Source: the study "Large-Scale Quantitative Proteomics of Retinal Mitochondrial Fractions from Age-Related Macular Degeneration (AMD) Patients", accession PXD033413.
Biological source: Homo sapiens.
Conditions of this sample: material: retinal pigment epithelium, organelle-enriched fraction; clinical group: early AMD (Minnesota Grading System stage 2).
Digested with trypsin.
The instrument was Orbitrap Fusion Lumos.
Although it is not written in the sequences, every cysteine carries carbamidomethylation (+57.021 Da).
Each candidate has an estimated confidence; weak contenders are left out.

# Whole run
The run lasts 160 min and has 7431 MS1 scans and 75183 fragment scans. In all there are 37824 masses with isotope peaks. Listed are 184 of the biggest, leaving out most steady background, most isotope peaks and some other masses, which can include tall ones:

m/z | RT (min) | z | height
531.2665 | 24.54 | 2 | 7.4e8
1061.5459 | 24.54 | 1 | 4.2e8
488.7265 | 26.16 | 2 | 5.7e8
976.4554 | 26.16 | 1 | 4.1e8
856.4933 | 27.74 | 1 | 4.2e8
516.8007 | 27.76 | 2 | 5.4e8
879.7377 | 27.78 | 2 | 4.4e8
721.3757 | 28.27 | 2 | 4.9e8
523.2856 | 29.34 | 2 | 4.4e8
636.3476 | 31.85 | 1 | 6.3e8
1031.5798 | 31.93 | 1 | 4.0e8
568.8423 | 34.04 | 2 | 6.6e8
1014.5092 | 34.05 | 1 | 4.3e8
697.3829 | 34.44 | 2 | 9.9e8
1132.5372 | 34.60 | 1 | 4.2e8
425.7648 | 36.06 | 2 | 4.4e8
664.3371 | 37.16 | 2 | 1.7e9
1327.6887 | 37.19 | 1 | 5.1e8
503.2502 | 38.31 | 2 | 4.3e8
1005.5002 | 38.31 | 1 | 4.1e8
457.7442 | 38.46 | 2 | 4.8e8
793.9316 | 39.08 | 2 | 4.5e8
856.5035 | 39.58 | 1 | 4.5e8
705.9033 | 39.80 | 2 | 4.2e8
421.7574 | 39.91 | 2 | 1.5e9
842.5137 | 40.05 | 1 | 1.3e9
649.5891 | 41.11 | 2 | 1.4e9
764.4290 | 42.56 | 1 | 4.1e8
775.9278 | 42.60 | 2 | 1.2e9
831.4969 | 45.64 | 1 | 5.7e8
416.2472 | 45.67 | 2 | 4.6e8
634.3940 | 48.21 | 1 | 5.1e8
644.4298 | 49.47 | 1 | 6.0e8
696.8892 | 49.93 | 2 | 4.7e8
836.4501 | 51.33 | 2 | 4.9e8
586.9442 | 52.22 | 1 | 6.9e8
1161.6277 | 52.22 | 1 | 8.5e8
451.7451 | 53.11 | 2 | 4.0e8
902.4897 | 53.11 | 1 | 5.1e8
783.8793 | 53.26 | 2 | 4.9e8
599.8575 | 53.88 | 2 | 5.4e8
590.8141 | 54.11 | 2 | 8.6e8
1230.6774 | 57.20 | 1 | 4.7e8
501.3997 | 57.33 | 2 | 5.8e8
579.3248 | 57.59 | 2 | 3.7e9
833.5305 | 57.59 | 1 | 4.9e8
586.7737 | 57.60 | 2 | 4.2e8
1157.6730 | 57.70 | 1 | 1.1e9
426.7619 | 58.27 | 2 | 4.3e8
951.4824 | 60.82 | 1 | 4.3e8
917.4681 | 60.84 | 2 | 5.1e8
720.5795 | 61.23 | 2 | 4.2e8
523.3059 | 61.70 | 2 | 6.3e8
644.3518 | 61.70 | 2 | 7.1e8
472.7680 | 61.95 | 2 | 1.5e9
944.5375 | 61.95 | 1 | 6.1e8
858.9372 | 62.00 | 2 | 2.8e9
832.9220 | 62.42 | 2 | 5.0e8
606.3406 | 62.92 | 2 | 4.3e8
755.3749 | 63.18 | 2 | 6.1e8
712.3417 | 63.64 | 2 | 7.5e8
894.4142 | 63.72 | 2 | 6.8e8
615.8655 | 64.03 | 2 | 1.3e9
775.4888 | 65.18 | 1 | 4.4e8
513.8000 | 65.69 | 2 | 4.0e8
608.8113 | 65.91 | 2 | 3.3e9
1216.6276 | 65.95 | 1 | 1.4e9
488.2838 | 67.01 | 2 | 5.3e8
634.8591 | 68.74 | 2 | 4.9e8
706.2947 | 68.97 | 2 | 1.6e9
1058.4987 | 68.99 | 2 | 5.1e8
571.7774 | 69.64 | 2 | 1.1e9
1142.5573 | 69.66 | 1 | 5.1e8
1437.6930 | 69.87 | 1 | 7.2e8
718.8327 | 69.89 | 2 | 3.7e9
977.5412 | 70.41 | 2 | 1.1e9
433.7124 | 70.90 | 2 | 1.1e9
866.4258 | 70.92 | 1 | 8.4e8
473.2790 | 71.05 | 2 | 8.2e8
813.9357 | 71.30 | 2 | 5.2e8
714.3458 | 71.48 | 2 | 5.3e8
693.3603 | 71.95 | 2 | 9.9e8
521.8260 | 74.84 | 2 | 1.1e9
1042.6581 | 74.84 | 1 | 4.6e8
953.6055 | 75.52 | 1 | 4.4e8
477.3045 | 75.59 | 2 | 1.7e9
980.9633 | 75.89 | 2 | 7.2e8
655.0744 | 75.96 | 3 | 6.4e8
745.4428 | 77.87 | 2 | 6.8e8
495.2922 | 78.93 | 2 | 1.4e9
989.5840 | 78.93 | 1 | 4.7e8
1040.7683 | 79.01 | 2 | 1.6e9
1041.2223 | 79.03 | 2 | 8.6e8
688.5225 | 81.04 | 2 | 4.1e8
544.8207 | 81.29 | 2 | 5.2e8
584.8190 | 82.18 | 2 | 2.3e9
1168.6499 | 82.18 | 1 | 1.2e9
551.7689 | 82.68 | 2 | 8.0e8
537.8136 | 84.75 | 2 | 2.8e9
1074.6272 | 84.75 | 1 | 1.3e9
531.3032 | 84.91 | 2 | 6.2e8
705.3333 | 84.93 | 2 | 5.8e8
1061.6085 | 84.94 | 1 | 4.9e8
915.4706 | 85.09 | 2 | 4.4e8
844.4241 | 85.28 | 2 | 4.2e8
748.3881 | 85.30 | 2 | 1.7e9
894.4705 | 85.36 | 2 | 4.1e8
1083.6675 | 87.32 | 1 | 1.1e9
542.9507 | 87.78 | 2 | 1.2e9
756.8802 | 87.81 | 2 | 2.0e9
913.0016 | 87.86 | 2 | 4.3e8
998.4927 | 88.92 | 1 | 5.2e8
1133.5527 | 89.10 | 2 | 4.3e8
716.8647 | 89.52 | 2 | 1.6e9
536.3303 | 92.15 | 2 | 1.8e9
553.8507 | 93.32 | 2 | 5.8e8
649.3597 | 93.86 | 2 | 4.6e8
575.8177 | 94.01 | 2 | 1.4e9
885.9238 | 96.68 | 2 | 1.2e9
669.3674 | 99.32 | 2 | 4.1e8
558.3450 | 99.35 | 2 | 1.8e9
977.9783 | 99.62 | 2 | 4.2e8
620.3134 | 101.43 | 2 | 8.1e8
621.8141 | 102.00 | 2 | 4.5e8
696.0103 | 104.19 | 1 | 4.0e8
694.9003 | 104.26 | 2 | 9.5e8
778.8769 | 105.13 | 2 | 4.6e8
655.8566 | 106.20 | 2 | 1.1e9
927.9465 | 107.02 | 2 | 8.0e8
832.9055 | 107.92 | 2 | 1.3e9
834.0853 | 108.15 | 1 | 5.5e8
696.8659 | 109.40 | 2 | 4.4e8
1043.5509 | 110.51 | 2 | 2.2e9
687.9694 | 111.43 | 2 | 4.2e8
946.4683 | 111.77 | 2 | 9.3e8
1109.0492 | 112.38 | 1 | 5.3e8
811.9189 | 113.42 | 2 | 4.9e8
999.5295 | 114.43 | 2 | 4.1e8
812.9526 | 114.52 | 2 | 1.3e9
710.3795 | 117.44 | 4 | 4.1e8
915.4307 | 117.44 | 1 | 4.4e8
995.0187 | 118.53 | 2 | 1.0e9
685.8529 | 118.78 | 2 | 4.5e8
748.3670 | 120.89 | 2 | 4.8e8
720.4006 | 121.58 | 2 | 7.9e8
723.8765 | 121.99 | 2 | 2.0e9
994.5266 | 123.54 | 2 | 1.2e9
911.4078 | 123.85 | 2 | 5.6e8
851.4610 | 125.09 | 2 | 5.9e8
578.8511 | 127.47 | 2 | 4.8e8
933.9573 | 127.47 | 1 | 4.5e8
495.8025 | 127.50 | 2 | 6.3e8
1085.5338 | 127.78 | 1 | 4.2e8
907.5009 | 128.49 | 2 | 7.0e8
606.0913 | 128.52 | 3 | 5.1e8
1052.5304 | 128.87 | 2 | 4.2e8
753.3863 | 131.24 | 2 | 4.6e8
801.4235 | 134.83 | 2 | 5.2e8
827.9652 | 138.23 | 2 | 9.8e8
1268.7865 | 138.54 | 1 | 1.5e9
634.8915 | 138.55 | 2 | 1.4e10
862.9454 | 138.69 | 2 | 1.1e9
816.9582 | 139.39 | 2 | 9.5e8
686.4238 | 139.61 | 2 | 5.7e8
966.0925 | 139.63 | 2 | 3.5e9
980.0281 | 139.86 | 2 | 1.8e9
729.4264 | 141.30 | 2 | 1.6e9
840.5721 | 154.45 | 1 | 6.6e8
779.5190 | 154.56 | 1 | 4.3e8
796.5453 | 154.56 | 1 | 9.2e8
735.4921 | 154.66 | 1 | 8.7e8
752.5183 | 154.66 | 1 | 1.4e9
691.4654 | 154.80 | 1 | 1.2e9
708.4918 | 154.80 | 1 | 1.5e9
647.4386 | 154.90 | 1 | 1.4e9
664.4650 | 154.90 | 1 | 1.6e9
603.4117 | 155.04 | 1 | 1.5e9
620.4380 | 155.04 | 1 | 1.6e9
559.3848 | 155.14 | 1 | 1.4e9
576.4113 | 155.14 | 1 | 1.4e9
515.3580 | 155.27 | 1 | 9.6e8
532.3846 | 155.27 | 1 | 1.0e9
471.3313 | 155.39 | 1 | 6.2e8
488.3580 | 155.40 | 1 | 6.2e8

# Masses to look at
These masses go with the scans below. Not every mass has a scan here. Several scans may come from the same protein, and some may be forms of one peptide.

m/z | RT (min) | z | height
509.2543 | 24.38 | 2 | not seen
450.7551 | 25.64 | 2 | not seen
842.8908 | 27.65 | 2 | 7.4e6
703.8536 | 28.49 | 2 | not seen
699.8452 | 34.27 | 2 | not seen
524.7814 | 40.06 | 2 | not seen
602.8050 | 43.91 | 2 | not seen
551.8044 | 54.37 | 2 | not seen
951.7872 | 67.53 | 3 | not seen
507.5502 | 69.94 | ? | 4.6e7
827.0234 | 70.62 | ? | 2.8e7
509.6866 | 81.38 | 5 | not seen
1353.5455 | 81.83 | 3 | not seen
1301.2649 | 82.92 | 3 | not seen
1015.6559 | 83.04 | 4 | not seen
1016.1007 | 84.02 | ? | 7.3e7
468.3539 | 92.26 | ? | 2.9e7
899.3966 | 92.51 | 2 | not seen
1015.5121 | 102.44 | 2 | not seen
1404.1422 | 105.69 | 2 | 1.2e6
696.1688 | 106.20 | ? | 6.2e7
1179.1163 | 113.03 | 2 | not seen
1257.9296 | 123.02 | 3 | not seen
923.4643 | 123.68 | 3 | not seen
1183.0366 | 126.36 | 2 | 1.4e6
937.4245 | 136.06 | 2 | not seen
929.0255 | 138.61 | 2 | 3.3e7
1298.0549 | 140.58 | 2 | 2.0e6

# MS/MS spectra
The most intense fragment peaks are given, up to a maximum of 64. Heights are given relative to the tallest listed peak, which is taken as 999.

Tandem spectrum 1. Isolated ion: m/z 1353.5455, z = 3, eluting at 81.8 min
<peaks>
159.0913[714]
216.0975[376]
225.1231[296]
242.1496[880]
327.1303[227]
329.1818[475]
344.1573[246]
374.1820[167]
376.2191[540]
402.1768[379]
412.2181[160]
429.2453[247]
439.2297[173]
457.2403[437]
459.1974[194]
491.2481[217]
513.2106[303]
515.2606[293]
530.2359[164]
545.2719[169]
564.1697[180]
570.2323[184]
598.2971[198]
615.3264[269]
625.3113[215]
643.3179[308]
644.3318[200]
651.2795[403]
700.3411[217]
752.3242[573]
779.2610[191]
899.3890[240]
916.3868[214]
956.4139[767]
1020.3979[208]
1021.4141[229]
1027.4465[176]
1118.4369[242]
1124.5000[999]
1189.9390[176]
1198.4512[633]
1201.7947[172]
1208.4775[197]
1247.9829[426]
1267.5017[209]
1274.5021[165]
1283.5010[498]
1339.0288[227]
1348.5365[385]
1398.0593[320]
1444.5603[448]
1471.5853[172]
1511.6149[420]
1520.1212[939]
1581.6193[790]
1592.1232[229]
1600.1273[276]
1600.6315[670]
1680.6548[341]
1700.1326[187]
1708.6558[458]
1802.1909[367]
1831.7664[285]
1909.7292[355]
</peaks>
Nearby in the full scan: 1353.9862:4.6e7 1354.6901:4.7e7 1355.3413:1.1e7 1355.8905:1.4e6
Ion assignments: y3 +TQK (376.2191), y4 +D (491.2481), y5 +C (651.2795), y6 +T (752.3242), y7 +F (899.3890), y8 +G (956.4139), y9 +A (1027.4465), y10 +P (1124.5000), y12 +CC (1444.5603), y13 +H (1581.6193), y15 +HI (1831.7664), y15^2 (916.3868), y18^2 +CED (1118.4369), y19^2 +C (1198.4512), y20^2 +V (1247.9829), y21^2 +A (1283.5010), y23^2 +TQ (1398.0593), y24^2 +F (1471.5853), y25^2 +P (1520.1212), y26^2 +C (1600.1273), y28^2 +GC (1708.6558), b2 +LQ (242.1496), b3 +S (329.1818), b5 +GA (457.2403), b6 +W (643.3179), b7 +G (700.3411), b9 +CC (1020.3979), y11-NH3 (1267.5017), y19-NH3^2 (1189.9390), y21-H2O^2 (1274.5021), y22-NH3^2 (1339.0288), y25-NH3^2 (1511.6149), y28-NH3^2 (1700.1326), b2-NH3 (225.1231), b5-H2O (439.2297), b6-H2O (625.3113), b12-NH3 (1348.5365), a5 (429.2453), a6 (615.3264), int QS (216.0975), int QSGA (344.1573), int SGAW (402.1768), int PFTQA (545.2719), int WGCC (564.1697), Imm-W (159.0913), y26^2+i (1600.6315)
First choice: LQSGAWGCCPFTQAVCCEDHIHCCPAGFTCDTQK
Match confidence: confident, 99%
Source protein: Progranulin (GRN, P28799)

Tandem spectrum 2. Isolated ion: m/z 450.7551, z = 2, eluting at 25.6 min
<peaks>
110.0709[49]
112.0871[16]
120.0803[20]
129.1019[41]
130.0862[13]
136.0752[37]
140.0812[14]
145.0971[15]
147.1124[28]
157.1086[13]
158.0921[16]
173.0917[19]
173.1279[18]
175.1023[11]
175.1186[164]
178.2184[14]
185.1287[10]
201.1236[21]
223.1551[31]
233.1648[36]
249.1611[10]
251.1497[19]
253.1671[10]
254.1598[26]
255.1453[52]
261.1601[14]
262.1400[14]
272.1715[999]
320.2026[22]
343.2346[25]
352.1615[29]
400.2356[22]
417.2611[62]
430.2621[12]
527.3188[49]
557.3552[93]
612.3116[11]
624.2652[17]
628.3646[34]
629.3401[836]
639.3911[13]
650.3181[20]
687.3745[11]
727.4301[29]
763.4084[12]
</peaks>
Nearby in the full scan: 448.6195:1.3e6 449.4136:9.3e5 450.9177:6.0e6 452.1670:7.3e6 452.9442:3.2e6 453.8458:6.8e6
Ion assignments: y1 +R (175.1186), y2 +P (272.1715), b2 +FI (261.1601), b3 +R (417.2611), b5 +PD (629.3401), y1-H2O (157.1086), y1-NH3 (158.0921), y2-H2O (254.1598), y2-NH3 (255.1453), b3-NH3 (400.2356), b5-NH3 (612.3116), a2 (233.1648), Imm-R-NH3 (112.0871), Imm-F (120.0803)
First choice: FIRPDPR
Match confidence: probable, 90%
Source protein: FAS-associated factor 2 (FAF2, Q96CS3)

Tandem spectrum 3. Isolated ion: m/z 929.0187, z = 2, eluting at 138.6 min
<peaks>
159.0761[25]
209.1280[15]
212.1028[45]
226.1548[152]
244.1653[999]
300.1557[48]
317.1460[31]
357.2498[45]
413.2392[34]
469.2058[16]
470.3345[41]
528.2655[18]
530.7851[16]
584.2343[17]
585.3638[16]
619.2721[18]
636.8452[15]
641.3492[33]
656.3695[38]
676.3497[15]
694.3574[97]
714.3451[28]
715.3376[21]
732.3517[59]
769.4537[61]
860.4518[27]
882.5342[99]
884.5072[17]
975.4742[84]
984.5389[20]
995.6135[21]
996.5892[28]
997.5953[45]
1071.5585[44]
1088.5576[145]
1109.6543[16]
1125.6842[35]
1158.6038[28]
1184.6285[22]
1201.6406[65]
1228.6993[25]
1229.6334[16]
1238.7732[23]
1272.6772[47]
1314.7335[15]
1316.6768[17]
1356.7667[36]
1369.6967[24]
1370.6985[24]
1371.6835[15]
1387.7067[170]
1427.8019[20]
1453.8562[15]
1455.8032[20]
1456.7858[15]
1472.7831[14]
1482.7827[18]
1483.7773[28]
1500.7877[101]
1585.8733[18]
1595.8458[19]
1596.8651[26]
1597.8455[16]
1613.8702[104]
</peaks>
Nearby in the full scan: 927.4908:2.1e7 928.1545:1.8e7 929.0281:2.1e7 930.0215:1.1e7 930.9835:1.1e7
Ion assignments: y2 +PK (244.1653), y3 +I (357.2498), y4 +L (470.3345), y5 +D (585.3638), y9 (997.5953), y10 +K (1125.6842), y11 +L (1238.7732), y13 +TN (1453.8562), b2 +AS (159.0761), b4 +AS (317.1460), b7 +STN (619.2721), b8 +L (732.3517), b9 +K (860.4518), b10 +D (975.4742), b11 +I (1088.5576), b12 +L (1201.6406), b13 +A (1272.6772), b13^2 (636.8452), b14 +D (1387.7067), b14^2 (694.3574), b15 +L (1500.7877), b16 +I (1613.8702), y2-H2O (226.1548), b3-H2O (212.1028), b8-H2O (714.3451), b12-NH3 (1184.6285), b14-H2O (1369.6967), b15-H2O (1482.7827), b15-NH3 (1483.7773), b16-NH3 (1596.8651), a16 (1585.8733), int LAD (300.1557), int DILA (413.2392), b14-H2O+i (1370.6985)
First choice: ASASSTNLKDILADLIPK
Match confidence: confident, 99%
Source protein: Citrate synthase, mitochondrial (CS, O75390)

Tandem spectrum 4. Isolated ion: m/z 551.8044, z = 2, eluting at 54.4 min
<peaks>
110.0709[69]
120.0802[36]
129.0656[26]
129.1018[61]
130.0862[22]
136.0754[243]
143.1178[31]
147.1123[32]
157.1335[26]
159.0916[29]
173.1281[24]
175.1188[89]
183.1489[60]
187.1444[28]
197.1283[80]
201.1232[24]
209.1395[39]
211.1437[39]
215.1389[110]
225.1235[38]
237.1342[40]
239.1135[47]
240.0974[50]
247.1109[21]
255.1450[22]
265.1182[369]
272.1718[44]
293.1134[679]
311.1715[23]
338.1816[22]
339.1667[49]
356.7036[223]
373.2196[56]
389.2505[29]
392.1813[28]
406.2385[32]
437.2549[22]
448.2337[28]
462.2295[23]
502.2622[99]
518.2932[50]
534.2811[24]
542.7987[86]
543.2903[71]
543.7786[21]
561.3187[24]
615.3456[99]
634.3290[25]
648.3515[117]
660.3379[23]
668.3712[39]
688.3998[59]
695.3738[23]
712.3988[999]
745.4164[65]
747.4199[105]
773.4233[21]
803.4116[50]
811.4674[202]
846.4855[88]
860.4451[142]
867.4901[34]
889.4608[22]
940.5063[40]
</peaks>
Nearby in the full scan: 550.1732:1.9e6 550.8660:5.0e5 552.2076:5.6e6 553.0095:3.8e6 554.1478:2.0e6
Ion assignments: y1 +R (175.1188), y4 +AAM (448.2337), y5 +L (561.3187), y6 +S (648.3515), y7 +V (747.4199), y8 +V (846.4855), b2-H2O (239.1135), b2-NH3 (240.0974), b3-H2O (338.1816), b3-NH3 (339.1667), b4-H2O (437.2549), prec-H2O^2 (542.7987), prec-NH3^2 (543.2903)
First choice: QQVVSLAAMR
Match confidence: probable, 90%
Source protein: Ubiquitin carboxyl-terminal hydrolase 20 (USP20, Q9Y2K6)
Apparently also in the isolation window: EIDGGLETLR/2 at m/z 551.79, with y3 (389.2505), y4 (518.2932), y6 (688.3998), y7 (745.4164), y8 (860.4451)

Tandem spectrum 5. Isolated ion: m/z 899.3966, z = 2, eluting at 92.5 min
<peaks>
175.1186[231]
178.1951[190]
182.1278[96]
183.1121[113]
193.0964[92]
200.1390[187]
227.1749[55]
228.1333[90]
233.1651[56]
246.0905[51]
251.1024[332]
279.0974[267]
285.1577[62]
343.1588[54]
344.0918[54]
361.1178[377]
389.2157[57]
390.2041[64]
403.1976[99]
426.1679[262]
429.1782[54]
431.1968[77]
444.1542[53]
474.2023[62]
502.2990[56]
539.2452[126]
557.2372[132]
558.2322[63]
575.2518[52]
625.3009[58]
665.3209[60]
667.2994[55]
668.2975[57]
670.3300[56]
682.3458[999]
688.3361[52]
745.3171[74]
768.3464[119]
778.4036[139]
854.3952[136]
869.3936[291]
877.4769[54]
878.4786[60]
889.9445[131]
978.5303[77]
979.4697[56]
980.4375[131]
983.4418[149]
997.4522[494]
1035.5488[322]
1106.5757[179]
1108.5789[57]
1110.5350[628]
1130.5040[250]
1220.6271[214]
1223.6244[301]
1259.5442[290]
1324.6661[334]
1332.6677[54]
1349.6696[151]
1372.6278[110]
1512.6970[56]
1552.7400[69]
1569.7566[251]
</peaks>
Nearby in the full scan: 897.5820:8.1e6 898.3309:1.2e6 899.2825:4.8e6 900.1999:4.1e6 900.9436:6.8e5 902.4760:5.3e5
Ion assignments: y1 +R (175.1186), y5 (682.3458), y7 +GD (854.3952), y8 +E (983.4418), y9 +F (1130.5040), y10 +E (1259.5442), y11 +L (1372.6278), b2 +DY (279.0974), b3 +F (426.1679), b4 +L (539.2452), b5 +E (668.2975), y5-NH3 (665.3209), y9-NH3^2 (557.2372), a2 (251.1024), int FLE (390.2041)
First choice: DYFLEFEGDPHCLR
Match confidence: confident, 99%
Source protein: Guanine nucleotide-binding protein subunit alpha-13 (GNA13, Q14344)

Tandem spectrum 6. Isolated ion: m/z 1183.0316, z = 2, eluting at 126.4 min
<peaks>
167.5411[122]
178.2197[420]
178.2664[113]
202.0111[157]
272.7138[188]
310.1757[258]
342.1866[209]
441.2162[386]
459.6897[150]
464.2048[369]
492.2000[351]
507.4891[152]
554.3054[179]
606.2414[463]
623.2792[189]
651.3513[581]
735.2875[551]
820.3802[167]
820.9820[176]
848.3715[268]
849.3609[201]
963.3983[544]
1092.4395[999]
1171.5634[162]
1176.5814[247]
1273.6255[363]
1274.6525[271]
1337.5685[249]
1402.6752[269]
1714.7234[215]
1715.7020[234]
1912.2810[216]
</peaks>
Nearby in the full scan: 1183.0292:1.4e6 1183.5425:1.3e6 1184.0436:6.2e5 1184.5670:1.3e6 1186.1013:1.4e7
Ion assignments: y2 +YK (310.1757), y3 +M (441.2162), y4 +I (554.3054), y5 +P (651.3513), y9 (1176.5814), y10 +P (1273.6255), y11 +E (1402.6752), b4 (492.2000), b5 +N (606.2414), b6 +E (735.2875), b7 +L (848.3715), b8 +D (963.3983), b9 +E (1092.4395), b14 (1714.7234), b14-NH3^2 (849.3609), a4 (464.2048), a7 (820.3802), int PIM (342.1866), int PFYTN (623.2792)
First choice: [Gln->pyro-Glu]-QWGHNELDEPFYTNPIMYK
Match confidence: confident, 99%
Source protein: 2-oxoadipate dehydrogenase complex component E1 (DHTKD1, Q96HY7)

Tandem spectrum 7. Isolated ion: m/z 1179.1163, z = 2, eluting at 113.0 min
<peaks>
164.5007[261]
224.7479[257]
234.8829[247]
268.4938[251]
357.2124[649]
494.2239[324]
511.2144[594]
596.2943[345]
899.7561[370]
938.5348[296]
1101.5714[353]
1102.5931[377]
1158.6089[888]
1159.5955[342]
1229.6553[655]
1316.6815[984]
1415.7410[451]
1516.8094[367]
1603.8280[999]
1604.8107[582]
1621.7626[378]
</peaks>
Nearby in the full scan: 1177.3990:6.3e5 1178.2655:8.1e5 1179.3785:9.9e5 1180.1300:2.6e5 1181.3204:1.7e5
Ion assignments: y10 (1101.5714), y11 +G (1158.6089), y12 +A (1229.6553), y13 +S (1316.6815), y14 +V (1415.7410), y15 +T (1516.8094), y16 +S (1603.8280), b6-NH3 (511.2144)
First choice: QAAGAELLSTVSAGPSSVVSLQER
Match confidence: probable, 90%
Source protein: Regulator of G-protein signaling 9-binding protein (RGS9BP, Q6ZS82)

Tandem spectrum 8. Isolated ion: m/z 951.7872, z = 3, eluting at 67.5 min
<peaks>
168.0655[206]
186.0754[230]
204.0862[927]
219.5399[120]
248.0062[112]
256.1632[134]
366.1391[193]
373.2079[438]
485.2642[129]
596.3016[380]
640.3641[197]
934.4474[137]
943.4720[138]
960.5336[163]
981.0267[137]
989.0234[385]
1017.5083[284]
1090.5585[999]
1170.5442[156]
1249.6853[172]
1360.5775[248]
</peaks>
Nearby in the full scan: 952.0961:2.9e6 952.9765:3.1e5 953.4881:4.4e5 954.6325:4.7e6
Ion assignments: y3 +PEK (373.2079), y6 +GPL (640.3641), y9 +TFE (1017.5083), b3 +ALA (256.1632), b9 (960.5336), b9-NH3 (943.4720), b11-NH3^2 (596.3016), HexNAc-2H2O (168.0655), HexNAc-H2O (186.0754), HexNAc (204.0862), HexHexNAc (366.1391), Y0^2 (989.0234), Y1^2 (1090.5585)
First choice: ALAYGEKNLTFEGPLPEK plus an N-glycan near 876 Da; its composition is open
Match confidence: probable, 90%
Source protein: Sialate O-acetylesterase (SIAE, Q9HAT2)

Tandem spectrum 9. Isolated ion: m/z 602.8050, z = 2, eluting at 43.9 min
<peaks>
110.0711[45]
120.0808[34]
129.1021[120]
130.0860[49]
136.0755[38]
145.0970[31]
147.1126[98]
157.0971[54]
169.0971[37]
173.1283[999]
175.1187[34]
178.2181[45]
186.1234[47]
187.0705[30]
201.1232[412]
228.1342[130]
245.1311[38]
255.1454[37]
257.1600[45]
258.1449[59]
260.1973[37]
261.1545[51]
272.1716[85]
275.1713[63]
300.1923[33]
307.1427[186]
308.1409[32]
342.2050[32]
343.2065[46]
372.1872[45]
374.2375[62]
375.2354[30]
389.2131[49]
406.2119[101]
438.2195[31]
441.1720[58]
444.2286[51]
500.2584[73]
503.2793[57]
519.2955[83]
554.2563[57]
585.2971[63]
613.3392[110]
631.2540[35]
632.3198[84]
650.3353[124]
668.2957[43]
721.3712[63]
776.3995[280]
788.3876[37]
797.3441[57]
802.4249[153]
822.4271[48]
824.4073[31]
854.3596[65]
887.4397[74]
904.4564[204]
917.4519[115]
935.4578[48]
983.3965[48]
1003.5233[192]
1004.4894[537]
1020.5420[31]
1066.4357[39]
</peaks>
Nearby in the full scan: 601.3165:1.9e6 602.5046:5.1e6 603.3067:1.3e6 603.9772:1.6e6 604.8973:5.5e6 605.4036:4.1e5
Ion assignments: y1 +K (147.1126), y2 +Q (275.1713), y3 +V (374.2375), y4 +E (503.2793), y5 +E (632.3198), y7 +GL (802.4249), y8 +D (917.4519), y9 +S (1004.4894), b2 +SL (201.1232), y1-H2O (129.1021), y1-NH3 (130.0860), y2-H2O (257.1600), y2-NH3 (258.1449), a2 (173.1283), int VQ (228.1342)
First choice: SLSDGLEEVQK
Match confidence: confident, 99%
Source protein: Metaxin-2 (MTX2, O75431)

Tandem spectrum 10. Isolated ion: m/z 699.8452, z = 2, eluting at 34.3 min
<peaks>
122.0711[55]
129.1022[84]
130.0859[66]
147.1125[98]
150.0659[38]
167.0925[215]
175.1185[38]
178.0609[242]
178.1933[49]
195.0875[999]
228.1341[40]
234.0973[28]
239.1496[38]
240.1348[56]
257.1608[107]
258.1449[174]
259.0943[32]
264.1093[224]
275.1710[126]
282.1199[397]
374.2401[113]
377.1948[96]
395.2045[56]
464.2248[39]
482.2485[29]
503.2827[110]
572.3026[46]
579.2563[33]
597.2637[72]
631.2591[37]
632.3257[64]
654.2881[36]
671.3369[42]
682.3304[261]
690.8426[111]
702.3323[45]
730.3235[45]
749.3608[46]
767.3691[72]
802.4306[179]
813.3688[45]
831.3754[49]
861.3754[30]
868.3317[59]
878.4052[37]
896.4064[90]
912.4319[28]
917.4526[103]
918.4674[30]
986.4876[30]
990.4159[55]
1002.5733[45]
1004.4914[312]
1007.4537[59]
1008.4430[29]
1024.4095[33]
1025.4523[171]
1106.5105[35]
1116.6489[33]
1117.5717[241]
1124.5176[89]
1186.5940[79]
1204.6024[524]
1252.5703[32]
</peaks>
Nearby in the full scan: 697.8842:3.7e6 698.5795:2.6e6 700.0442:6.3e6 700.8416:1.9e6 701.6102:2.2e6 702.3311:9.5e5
Compared with scan 9, the neutral mass is about 194.08 Da heavier. Recurring here: that scan's y1, y2, y3, y4, y5, y7, y8 and y9. Shifted by that mass: scan 9's b2 to 395.2045 (b4 here).
Ion assignments: y1 +K (147.1125), y2 +Q (275.1710), y3 +V (374.2401), y4 +E (503.2827), y5 +E (632.3257), y7 +GL (802.4306), y8 +D (917.4526), y9 +S (1004.4914), y10 +L (1117.5717), y11 +S (1204.6024), y12^2 +H (671.3369), b2 +GH (195.0875), b3 +S (282.1199), b4 +L (395.2045), b6 +SD (597.2637), b7 +G (654.2881), b8 +L (767.3691), b9 +E (896.4064), b10 +E (1025.4523), b11 +V (1124.5176), b12 +Q (1252.5703), y1-H2O (129.1022), y1-NH3 (130.0859), y2-H2O (257.1608), y2-NH3 (258.1449), y9-H2O (986.4876), y11-H2O (1186.5940), b3-H2O (264.1093), b4-H2O (377.1948), b5-H2O (464.2248), b6-H2O (579.2563), b8-H2O (749.3608), b9-H2O (878.4052), b10-H2O (1007.4537), b11-H2O (1106.5105), a2 (167.0925), prec-H2O^2 (690.8426), int VQ (228.1341), int EE (259.0943)
First choice: GHSLSDGLEEVQK
Match confidence: confident, 99%
Source protein: Metaxin-2 (MTX2, O75431)

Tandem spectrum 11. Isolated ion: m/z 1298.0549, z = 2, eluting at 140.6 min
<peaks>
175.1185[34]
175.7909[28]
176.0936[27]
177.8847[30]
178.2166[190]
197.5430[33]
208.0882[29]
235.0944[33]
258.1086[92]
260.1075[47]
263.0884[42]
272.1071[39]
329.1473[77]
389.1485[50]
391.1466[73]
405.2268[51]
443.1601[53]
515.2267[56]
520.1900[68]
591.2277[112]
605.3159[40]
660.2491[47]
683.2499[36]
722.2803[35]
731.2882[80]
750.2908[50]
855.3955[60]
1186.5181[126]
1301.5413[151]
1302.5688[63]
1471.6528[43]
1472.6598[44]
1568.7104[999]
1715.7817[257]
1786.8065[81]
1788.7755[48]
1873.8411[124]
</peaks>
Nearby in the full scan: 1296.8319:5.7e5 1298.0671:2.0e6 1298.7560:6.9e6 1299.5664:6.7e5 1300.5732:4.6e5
Ion assignments: y1 +R (175.1185), y3 +VM (405.2268), y5 +AE (605.3159), y7 +SY (855.3955), y10 +EAM (1186.5181), y11 +D (1301.5413), y13 +GI (1471.6528), y14 +P (1568.7104), y15 +F (1715.7817), y16 +A (1786.8065), y17 +S (1873.8411), b2 +MM (263.0884), b3 +Q (391.1466), b4 +E (520.1900), b5 +A (591.2277), a2 (235.0944), int QE (258.1086), int MQ (260.1075), int QEA (329.1473), int MQE (389.1485), y13+i (1472.6598)
First choice: MMQEAMSAFPGIDEAMSYAEVMR
Match confidence: confident, 99%
Source protein: ATPase GET3 (GET3, O43681)

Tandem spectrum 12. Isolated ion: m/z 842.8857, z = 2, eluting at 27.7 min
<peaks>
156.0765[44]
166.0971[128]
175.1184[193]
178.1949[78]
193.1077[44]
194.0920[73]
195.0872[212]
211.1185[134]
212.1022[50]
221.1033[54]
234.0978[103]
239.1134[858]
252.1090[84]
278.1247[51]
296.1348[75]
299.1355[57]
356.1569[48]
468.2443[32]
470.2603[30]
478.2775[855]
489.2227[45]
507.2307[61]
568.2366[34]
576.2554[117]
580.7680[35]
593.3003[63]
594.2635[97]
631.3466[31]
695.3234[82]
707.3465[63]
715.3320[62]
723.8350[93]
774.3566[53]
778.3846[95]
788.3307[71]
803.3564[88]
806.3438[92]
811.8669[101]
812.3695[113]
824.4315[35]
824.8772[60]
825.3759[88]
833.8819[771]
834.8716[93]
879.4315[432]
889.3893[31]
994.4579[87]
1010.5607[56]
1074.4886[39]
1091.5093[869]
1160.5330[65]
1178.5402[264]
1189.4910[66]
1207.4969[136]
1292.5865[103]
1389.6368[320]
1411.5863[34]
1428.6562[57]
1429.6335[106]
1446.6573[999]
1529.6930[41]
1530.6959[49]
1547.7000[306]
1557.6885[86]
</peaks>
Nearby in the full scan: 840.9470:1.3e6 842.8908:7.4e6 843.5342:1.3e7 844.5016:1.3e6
Ion assignments: y1 +R (175.1184), y4 +GFV (478.2775), y5 +D (593.3003), y6 +N (707.3465), y7 +A (778.3846), y8 +T (879.4315), y9 +D (994.4579), y10 +P (1091.5093), y11 +S (1178.5402), y12 +N (1292.5865), y13 +P (1389.6368), y13^2 (695.3234), y14 +G (1446.6573), y14^2 (723.8350), y15 +T (1547.7000), y15^2 (774.3566), b2 +HT (239.1134), b3 +G (296.1348), b5 +PN (507.2307), b6 +S (594.2635), b8 +PD (806.3438), b12 (1207.4969), b14 +GF (1411.5863), y10-NH3 (1074.4886), y11-H2O (1160.5330), y11-H2O^2 (580.7680), y14-H2O (1428.6562), y14-NH3 (1429.6335), y15-H2O (1529.6930), b2-H2O (221.1033), b3-H2O (278.1247), b5-H2O (489.2227), b6-H2O (576.2554), b8-H2O (788.3307), b12-H2O (1189.4910), a2 (211.1185), prec-H2O^2 (833.8819), int PN (212.1022), int PNS (299.1355), int GPNS (356.1569), y15-H2O+i (1530.6959)
First choice: HTGPNSPDTANDGFVR
Match confidence: confident, 99%
Source protein: Heterogeneous nuclear ribonucleoprotein H2 (HNRNPH2, P55795) (or a close relative)

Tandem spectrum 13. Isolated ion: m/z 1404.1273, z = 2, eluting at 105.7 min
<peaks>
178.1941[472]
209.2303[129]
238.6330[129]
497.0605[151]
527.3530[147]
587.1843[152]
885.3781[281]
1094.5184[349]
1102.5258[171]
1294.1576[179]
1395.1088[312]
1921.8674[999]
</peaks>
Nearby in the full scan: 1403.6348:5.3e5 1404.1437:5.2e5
Ion assignments: b18 (1921.8674), prec-H2O^2 (1395.1088)
First choice: [Gln->pyro-Glu]-QDLGEEETEETQQPPLGGEEPTWPK
Match confidence: possible, 60%
Source protein: Mitochondrial inner membrane m-AAA protease component paraplegin (SPG7, Q9UQ90), if the peptide is right

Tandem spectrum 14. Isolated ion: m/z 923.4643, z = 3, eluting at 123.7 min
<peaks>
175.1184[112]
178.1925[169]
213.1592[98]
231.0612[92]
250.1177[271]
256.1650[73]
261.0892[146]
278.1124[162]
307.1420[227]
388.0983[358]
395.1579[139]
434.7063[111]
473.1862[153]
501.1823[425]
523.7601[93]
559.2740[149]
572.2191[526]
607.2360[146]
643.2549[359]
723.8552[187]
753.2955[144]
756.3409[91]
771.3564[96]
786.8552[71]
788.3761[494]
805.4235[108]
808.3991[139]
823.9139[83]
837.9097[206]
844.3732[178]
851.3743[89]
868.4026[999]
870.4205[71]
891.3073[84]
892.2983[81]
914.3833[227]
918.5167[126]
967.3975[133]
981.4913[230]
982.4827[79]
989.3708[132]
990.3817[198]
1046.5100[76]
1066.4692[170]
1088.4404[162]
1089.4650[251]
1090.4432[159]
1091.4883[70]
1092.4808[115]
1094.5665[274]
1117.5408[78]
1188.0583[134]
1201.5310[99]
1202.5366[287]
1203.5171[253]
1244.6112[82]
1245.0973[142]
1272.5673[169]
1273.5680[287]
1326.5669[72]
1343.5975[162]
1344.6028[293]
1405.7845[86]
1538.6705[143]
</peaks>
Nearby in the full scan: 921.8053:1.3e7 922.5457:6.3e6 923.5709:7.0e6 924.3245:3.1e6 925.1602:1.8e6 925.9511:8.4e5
Ion assignments: y1 +R (175.1184), y6 (771.3564), y7 +P (868.4026), y7^2 (434.7063), y8 +I (981.4913), y9 +I (1094.5665), b2 +ME (261.0892), b9 (1046.5100), b9^2 (523.7601), b10 +A (1117.5408), b10^2 (559.2740), b13^2 +LTD (723.8552), b14^2 +E (788.3761), b15^2 +V (837.9097), y7-NH3 (851.3743)
First choice: MEIVDHALHALTDEVIIPHSGWER
Match confidence: probable, 90%
Source protein: Catenin delta-1 (CTNND1, O60716)

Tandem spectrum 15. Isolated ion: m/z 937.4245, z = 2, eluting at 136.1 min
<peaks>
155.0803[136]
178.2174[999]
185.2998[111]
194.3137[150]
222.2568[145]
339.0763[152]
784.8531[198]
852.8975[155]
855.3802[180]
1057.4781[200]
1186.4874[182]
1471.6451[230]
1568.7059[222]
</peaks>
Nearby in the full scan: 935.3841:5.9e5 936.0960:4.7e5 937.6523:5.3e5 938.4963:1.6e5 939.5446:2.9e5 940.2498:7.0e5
Ion assignments: y9 (1057.4781), y13 (1471.6451), y14^2 +P (784.8531), b15 (1568.7059)
First choice: SAFPGIDEAMSYAEVMR
Match confidence: probable, 90%
Source protein: ATPase GET3 (GET3, O43681)

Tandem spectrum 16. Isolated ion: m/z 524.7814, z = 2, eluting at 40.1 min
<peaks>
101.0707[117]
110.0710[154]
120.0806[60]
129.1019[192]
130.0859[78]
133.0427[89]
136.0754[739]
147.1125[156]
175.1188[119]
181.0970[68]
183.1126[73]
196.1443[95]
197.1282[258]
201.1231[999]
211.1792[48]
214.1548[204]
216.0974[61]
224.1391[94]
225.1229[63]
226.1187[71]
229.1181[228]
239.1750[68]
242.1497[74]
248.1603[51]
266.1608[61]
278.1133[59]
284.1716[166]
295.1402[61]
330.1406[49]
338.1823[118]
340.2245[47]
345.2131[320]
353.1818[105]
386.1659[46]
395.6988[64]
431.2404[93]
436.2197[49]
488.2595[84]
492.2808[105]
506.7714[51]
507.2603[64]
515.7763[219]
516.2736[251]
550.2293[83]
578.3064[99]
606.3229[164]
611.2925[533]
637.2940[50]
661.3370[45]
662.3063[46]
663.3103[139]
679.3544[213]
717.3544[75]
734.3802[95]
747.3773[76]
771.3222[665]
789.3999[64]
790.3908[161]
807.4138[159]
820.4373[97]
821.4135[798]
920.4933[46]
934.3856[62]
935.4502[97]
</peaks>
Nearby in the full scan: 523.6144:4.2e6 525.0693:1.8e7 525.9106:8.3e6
Ion assignments: y1 +K (147.1125), y2 +H (284.1716), y3 +F (431.2404), y4 +F (578.3064), y5 +T (679.3544), y6 +Q (807.4138), y7 +L (920.4933), b2 +QL (242.1497), y1-H2O (129.1019), y1-NH3 (130.0859), y2-H2O (266.1608), y6-H2O (789.3999), y6-NH3 (790.3908), y6-NH3^2 (395.6988), b2-H2O (224.1391), b2-NH3 (225.1229), b3-NH3 (353.1818), b6-H2O (747.3773), a1 (101.0707), a2 (214.1548), prec-H2O^2 (515.7763), prec-NH3^2 (516.2736), Imm-H (110.0710), Imm-F (120.0806)
First choice: QLQTFFHK
Match confidence: probable, 90%
Competing matches: QIQTFFHK, unlikely, 5%
Source protein: Acyl-coenzyme A thioesterase 1 (ACOT1, Q86TX2) (or a close relative)
Apparently also in the isolation window: DLSQNFPTK/2 at m/z 525.27, with b2 (229.1181), y2 (248.1603), y3 (345.2131), y4 (492.2808), y5 (606.3229), y6 (734.3802), y7 (821.4135)

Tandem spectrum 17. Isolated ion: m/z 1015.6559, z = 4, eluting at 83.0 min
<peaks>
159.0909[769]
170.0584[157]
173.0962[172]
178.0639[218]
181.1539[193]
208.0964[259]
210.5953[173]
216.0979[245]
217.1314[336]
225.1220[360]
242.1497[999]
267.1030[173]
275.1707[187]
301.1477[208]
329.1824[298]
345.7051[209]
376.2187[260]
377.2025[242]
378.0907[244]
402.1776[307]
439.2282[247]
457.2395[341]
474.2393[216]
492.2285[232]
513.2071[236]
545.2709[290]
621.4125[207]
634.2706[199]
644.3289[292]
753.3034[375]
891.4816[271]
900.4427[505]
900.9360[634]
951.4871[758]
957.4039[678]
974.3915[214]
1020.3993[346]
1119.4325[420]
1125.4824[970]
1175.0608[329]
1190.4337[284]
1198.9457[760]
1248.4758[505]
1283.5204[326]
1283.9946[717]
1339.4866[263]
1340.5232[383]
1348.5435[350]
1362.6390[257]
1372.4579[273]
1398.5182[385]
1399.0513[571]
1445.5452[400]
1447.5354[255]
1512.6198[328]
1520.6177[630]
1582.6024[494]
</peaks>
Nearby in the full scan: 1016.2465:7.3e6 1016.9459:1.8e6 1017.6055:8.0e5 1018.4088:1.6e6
Compared with scan 1, the neutral mass is about 0.98 Da heavier. The peaks in common include scan 1's b2, b3, b5 and b9. Shifted by that mass: scan 1's y3 to 377.2025, y4 to 492.2285, y6 to 753.3034, y8 to 957.4039, y10 to 1125.4824.
Ion assignments: y3 +TQ[Deamidated]K (377.2025), y4 +D (492.2285), y6 +TC (753.3034), y8 +GF (957.4039), y10 +PA (1125.4824), y12 +CC (1445.5452), y13 +H (1582.6024), y16^2 +DHI (974.3915), y19^2 +CCE (1198.9457), y20^2 +V (1248.4758), y21^2 +A (1283.9946), y25^2 (1520.6177), b2 +LQ (242.1497), b3 +S (329.1824), b5 +GA (457.2395), b9 (1020.3993), y19-NH3^2 (1190.4337), b2-NH3 (225.1220), b5-H2O (439.2282), b12-NH3 (1348.5435), int QS (216.0979), int TQA (301.1477), int GCC (378.0907), int SGAW (402.1776), int PFTQA (545.2709), Imm-W (159.0909)
First choice: LQSGAWGCCPFTQAVCCEDHIHCCPAGFTCDTQ[Deamidated]K
Match confidence: likely, 70%
Source protein: Progranulin (GRN, P28799), if the peptide is right

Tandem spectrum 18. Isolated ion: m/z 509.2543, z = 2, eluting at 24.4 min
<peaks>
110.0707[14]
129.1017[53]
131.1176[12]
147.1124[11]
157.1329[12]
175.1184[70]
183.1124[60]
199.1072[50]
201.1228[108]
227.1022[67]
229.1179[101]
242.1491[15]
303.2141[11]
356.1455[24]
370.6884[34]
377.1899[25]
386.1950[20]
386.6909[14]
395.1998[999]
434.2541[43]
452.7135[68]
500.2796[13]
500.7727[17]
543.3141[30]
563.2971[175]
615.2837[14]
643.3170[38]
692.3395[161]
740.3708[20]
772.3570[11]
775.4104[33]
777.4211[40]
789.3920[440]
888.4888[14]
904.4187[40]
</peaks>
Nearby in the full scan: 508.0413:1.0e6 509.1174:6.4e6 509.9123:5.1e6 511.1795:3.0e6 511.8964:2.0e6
Ion assignments: y1 +R (175.1184), y2 +K (303.2141), y3 +M (434.2541), y4 +E (563.2971), y5 +E (692.3395), y6 +P (789.3920), y6^2 (395.1998), y7 +D (904.4187), y7^2 (452.7135), b2 +LD (229.1179), y6-H2O^2 (386.1950), y6-NH3^2 (386.6909), a2 (201.1228), int PE-CO (199.1072), int PE (227.1022), int PEE (356.1455), int PEEMK (615.2837)
First choice: LDPEEMKR
Match confidence: confident, 99%
Source protein: Mitochondrial import receptor subunit TOM5 homolog (TOMM5, Q8N4H5)

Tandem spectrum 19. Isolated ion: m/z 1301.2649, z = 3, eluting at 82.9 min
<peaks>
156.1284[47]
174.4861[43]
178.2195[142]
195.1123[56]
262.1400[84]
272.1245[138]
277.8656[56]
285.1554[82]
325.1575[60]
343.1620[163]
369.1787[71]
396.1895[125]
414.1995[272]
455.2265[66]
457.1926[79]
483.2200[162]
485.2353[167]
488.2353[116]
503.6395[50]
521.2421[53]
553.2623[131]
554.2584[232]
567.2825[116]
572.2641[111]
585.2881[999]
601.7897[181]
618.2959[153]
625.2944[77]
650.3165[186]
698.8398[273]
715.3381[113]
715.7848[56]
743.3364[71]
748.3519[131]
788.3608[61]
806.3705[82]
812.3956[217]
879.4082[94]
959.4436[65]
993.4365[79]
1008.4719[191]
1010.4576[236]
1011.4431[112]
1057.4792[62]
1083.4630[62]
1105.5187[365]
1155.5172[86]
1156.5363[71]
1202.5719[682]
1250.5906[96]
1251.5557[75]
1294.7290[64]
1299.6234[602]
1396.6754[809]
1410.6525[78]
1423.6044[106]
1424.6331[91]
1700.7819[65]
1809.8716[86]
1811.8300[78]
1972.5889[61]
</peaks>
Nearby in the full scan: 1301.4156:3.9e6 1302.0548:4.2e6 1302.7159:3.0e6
Ion assignments: y2 +DK (262.1400), y4 +PE (488.2353), y5 +P (585.2881), y6 +Y (748.3519), y8 +PY (1008.4719), y9 +P (1105.5187), y9^2 (553.2623), y10 +P (1202.5719), y10^2 (601.7897), y11 +P (1299.6234), y11^2 (650.3165), y12 +P (1396.6754), y12^2 (698.8398), y16 (1809.8716), b3 +AAE (272.1245), b4 +A (343.1620), b5 +A (414.1995), b6 +A (485.2353), b7 +S (572.2641), b9 +AY (806.3705), y5-H2O (567.2825), b5-H2O (396.1895), b7-H2O (554.2584), b8-H2O (625.2944), b9-H2O (788.3608), b34-H2O^2 (1811.8300), int PP (195.1123), int PPPY (455.2265), int PPYY (521.2421), int PPPYY (618.2959)
First choice: AAEAAASAYYNPGNPHNVYMPTSQPPPPPYYPPEDK
Match confidence: probable, 90%
Source protein: WW domain-binding protein 2 (WBP2, Q969T9)

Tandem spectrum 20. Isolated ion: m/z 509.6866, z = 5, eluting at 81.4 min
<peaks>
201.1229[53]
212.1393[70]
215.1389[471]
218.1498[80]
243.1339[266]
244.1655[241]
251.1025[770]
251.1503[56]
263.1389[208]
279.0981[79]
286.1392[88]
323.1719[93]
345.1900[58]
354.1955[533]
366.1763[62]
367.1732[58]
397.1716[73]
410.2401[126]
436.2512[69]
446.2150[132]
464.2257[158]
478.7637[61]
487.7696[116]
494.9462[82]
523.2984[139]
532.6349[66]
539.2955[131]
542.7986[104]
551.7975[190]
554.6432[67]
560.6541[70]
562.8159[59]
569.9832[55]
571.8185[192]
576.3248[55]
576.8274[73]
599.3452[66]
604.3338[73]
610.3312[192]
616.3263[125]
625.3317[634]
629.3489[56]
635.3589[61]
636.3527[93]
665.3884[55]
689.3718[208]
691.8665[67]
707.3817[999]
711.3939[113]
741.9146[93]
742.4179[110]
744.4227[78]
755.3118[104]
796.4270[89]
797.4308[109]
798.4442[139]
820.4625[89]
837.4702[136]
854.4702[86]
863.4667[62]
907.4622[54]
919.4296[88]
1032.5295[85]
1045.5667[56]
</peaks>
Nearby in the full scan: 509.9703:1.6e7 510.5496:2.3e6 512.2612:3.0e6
Ion assignments: no ion series assigned
First choice: not identified

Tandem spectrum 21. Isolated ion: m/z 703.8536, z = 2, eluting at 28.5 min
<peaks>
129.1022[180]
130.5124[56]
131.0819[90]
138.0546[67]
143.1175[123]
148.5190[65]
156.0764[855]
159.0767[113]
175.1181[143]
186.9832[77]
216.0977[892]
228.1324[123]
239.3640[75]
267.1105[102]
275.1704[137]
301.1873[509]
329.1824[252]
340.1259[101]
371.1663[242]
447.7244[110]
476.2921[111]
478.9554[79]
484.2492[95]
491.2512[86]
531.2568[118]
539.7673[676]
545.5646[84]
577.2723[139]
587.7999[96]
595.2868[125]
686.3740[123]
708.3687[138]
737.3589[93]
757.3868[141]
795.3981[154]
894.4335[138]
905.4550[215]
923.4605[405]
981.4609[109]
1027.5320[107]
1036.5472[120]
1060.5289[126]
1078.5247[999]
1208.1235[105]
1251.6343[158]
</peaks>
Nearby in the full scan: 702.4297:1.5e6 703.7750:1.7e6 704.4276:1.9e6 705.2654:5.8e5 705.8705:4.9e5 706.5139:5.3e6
Ion assignments: y1 +H (156.0764), y3 +SQ (371.1663), y4 +I (484.2492), y7 +SSV (757.3868), y8 +H (894.4335), y8^2 (447.7244), y9 +S (981.4609), y10 +P (1078.5247), y10^2 (539.7673), b2 +SA (159.0767), b3 +G (216.0977), b4 +L (329.1824), b8 (737.3589), b10 +SV (923.4605), b11 +I (1036.5472), b13 +SQ (1251.6343), y2-NH3 (267.1105), y10-H2O (1060.5289), y10-NH3^2 (531.2568), y11-NH3^2 (587.7999), b10-H2O (905.4550), a2 (131.0819), a4 (301.1873), int PSHSSV (595.2868)
First choice: SAGLPSHSSVISQH
Match confidence: confident, 99%
Source protein: Alpha-ketoglutarate dehydrogenase component 4 (KGD4, P82909)

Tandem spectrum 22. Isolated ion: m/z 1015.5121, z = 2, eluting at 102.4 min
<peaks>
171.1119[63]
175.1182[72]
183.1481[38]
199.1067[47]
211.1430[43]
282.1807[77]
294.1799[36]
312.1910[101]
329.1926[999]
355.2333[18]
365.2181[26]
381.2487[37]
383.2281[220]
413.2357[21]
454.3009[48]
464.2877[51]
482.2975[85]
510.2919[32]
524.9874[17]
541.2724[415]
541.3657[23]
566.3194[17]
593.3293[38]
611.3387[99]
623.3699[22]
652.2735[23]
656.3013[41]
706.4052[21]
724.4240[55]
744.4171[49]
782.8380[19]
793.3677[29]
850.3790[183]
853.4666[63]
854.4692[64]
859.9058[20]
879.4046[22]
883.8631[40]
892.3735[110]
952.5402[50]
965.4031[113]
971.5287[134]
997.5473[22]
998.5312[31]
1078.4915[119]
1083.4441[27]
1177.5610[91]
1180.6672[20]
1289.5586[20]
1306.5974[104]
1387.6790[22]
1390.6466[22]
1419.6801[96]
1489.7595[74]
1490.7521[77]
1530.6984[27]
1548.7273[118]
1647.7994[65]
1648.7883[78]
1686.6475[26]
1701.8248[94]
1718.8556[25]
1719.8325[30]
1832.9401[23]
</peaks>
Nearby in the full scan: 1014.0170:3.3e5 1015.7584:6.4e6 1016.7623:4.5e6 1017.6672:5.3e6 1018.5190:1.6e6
Ion assignments: y1 +R (175.1182), y3 +PG (329.1926), y5 +PD (541.2724), y6 +D (656.3013), y7 +H (793.3677), y8 +G (850.3790), y9 +D (965.4031), y10 +L (1078.4915), y11 +V (1177.5610), y12 +E (1306.5974), y13 +L (1419.6801), y14 +E (1548.7273), y15 +V (1647.7994), y16 +A (1718.8556), y16^2 (859.9058), b2 +TP (199.1067), b3 +L (312.1910), b4 +A (383.2281), b5 +V (482.2975), b6 +E (611.3387), b7 +L (724.4240), b8 +E (853.4666), b9 +V (952.5402), b14 (1489.7595), b16 +PD (1701.8248), y12-NH3 (1289.5586), y14-H2O (1530.6984), b3-H2O (294.1799), b4-H2O (365.2181), b5-H2O (464.2877), b6-H2O (593.3293), b7-H2O (706.4052), a2 (171.1119), a4 (355.2333), a5 (454.3009), int PL-CO (183.1481), int PL (211.1430), int PLA (282.1807), int PLAV (381.2487), int LAVE (413.2357), int PLAVE (510.2919), b8+i (854.4692), b14+i (1490.7521)
First choice: TPLAVELEVLDGHDPDPGR
Match confidence: confident, 99%
Source protein: Acyl-coenzyme A thioesterase 1 (ACOT1, Q86TX2) (or a close relative)

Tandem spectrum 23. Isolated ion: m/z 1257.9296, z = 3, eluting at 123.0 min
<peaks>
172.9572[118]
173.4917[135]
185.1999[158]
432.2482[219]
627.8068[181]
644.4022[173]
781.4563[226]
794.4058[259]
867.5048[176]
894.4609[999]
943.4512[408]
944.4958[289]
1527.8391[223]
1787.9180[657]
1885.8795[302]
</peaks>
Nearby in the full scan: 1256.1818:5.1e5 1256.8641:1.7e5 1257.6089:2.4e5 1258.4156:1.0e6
Ion assignments: y16^2 (943.4512), b16 (1885.8795)
First choice: AYM[Oxidation]ELVNNMLLTAELYLQWCDEATVGEITHAR picked at isotope +1
Match confidence: unlikely, 25%
Competing matches: AYMELVNNM[Oxidation]LLTAELYLQWCDEATVGEITHAR picked at isotope +1, unlikely, 25%
Source protein: Metaxin-2 (MTX2, O75431), if the peptide is right

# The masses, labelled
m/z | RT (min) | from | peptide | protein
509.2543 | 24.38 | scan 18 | LDPEEMKR | TOMM5
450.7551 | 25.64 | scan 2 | FIRPDPR | FAF2
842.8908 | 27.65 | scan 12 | HTGPNSPDTANDGFVR | HNRNPH2 (or a close relative)
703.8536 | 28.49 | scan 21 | SAGLPSHSSVISQH | KGD4
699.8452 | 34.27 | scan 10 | GHSLSDGLEEVQK | MTX2
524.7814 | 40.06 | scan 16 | QLQTFFHK | ACOT1 (or a close relative)
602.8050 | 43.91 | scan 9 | SLSDGLEEVQK | MTX2
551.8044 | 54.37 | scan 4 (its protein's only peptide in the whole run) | QQVVSLAAMR | USP20 (rests on one peptide)
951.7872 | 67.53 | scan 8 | ALAYGEKNLTFEGPLPEK plus an N-glycan near 876 Da; its composition is open | SIAE
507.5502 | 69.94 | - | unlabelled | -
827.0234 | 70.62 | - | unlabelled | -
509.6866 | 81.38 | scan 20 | unlabelled | -
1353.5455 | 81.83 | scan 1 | LQSGAWGCCPFTQAVCCEDHIHCCPAGFTCDTQK | GRN
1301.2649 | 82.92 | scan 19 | AAEAAASAYYNPGNPHNVYMPTSQPPPPPYYPPEDK | WBP2
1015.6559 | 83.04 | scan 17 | LQSGAWGCCPFTQAVCCEDHIHCCPAGFTCDTQ[Deamidated]K (uncertain) | GRN, if the peptide is right
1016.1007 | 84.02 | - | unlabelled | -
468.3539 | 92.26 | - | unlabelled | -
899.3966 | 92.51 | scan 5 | DYFLEFEGDPHCLR | GNA13
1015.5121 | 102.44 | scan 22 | TPLAVELEVLDGHDPDPGR | ACOT1 (or a close relative)
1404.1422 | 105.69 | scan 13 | [Gln->pyro-Glu]-QDLGEEETEETQQPPLGGEEPTWPK (uncertain) | SPG7, if the peptide is right
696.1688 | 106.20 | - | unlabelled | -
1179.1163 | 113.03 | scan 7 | QAAGAELLSTVSAGPSSVVSLQER | RGS9BP
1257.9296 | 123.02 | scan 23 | AYM[Oxidation]ELVNNMLLTAELYLQWCDEATVGEITHAR picked at isotope +1 (only a guess) | MTX2, if the peptide is right
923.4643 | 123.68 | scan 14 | MEIVDHALHALTDEVIIPHSGWER | CTNND1
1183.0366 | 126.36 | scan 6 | [Gln->pyro-Glu]-QWGHNELDEPFYTNPIMYK | DHTKD1
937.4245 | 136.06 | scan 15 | SAFPGIDEAMSYAEVMR | GET3
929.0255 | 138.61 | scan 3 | ASASSTNLKDILADLIPK | CS
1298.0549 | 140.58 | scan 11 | MMQEAMSAFPGIDEAMSYAEVMR | GET3

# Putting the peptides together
- Scans 9 and 10: 2 peptides of Metaxin-2 (MTX2, O75431). These scans cover residues 96-108 of its 263 residues. Scan 23 may belong here too.
- Scans 11 and 15: 2 peptides of ATPase GET3 (GET3, O43681). These scans cover residues 131-153 of its 348 residues.
- Scans 16 and 22: 2 peptides of Acyl-coenzyme A thioesterase 1 (ACOT1, Q86TX2). These scans cover residues 100-118 and 401-408 of its 421 residues. Each could also come from a close relative.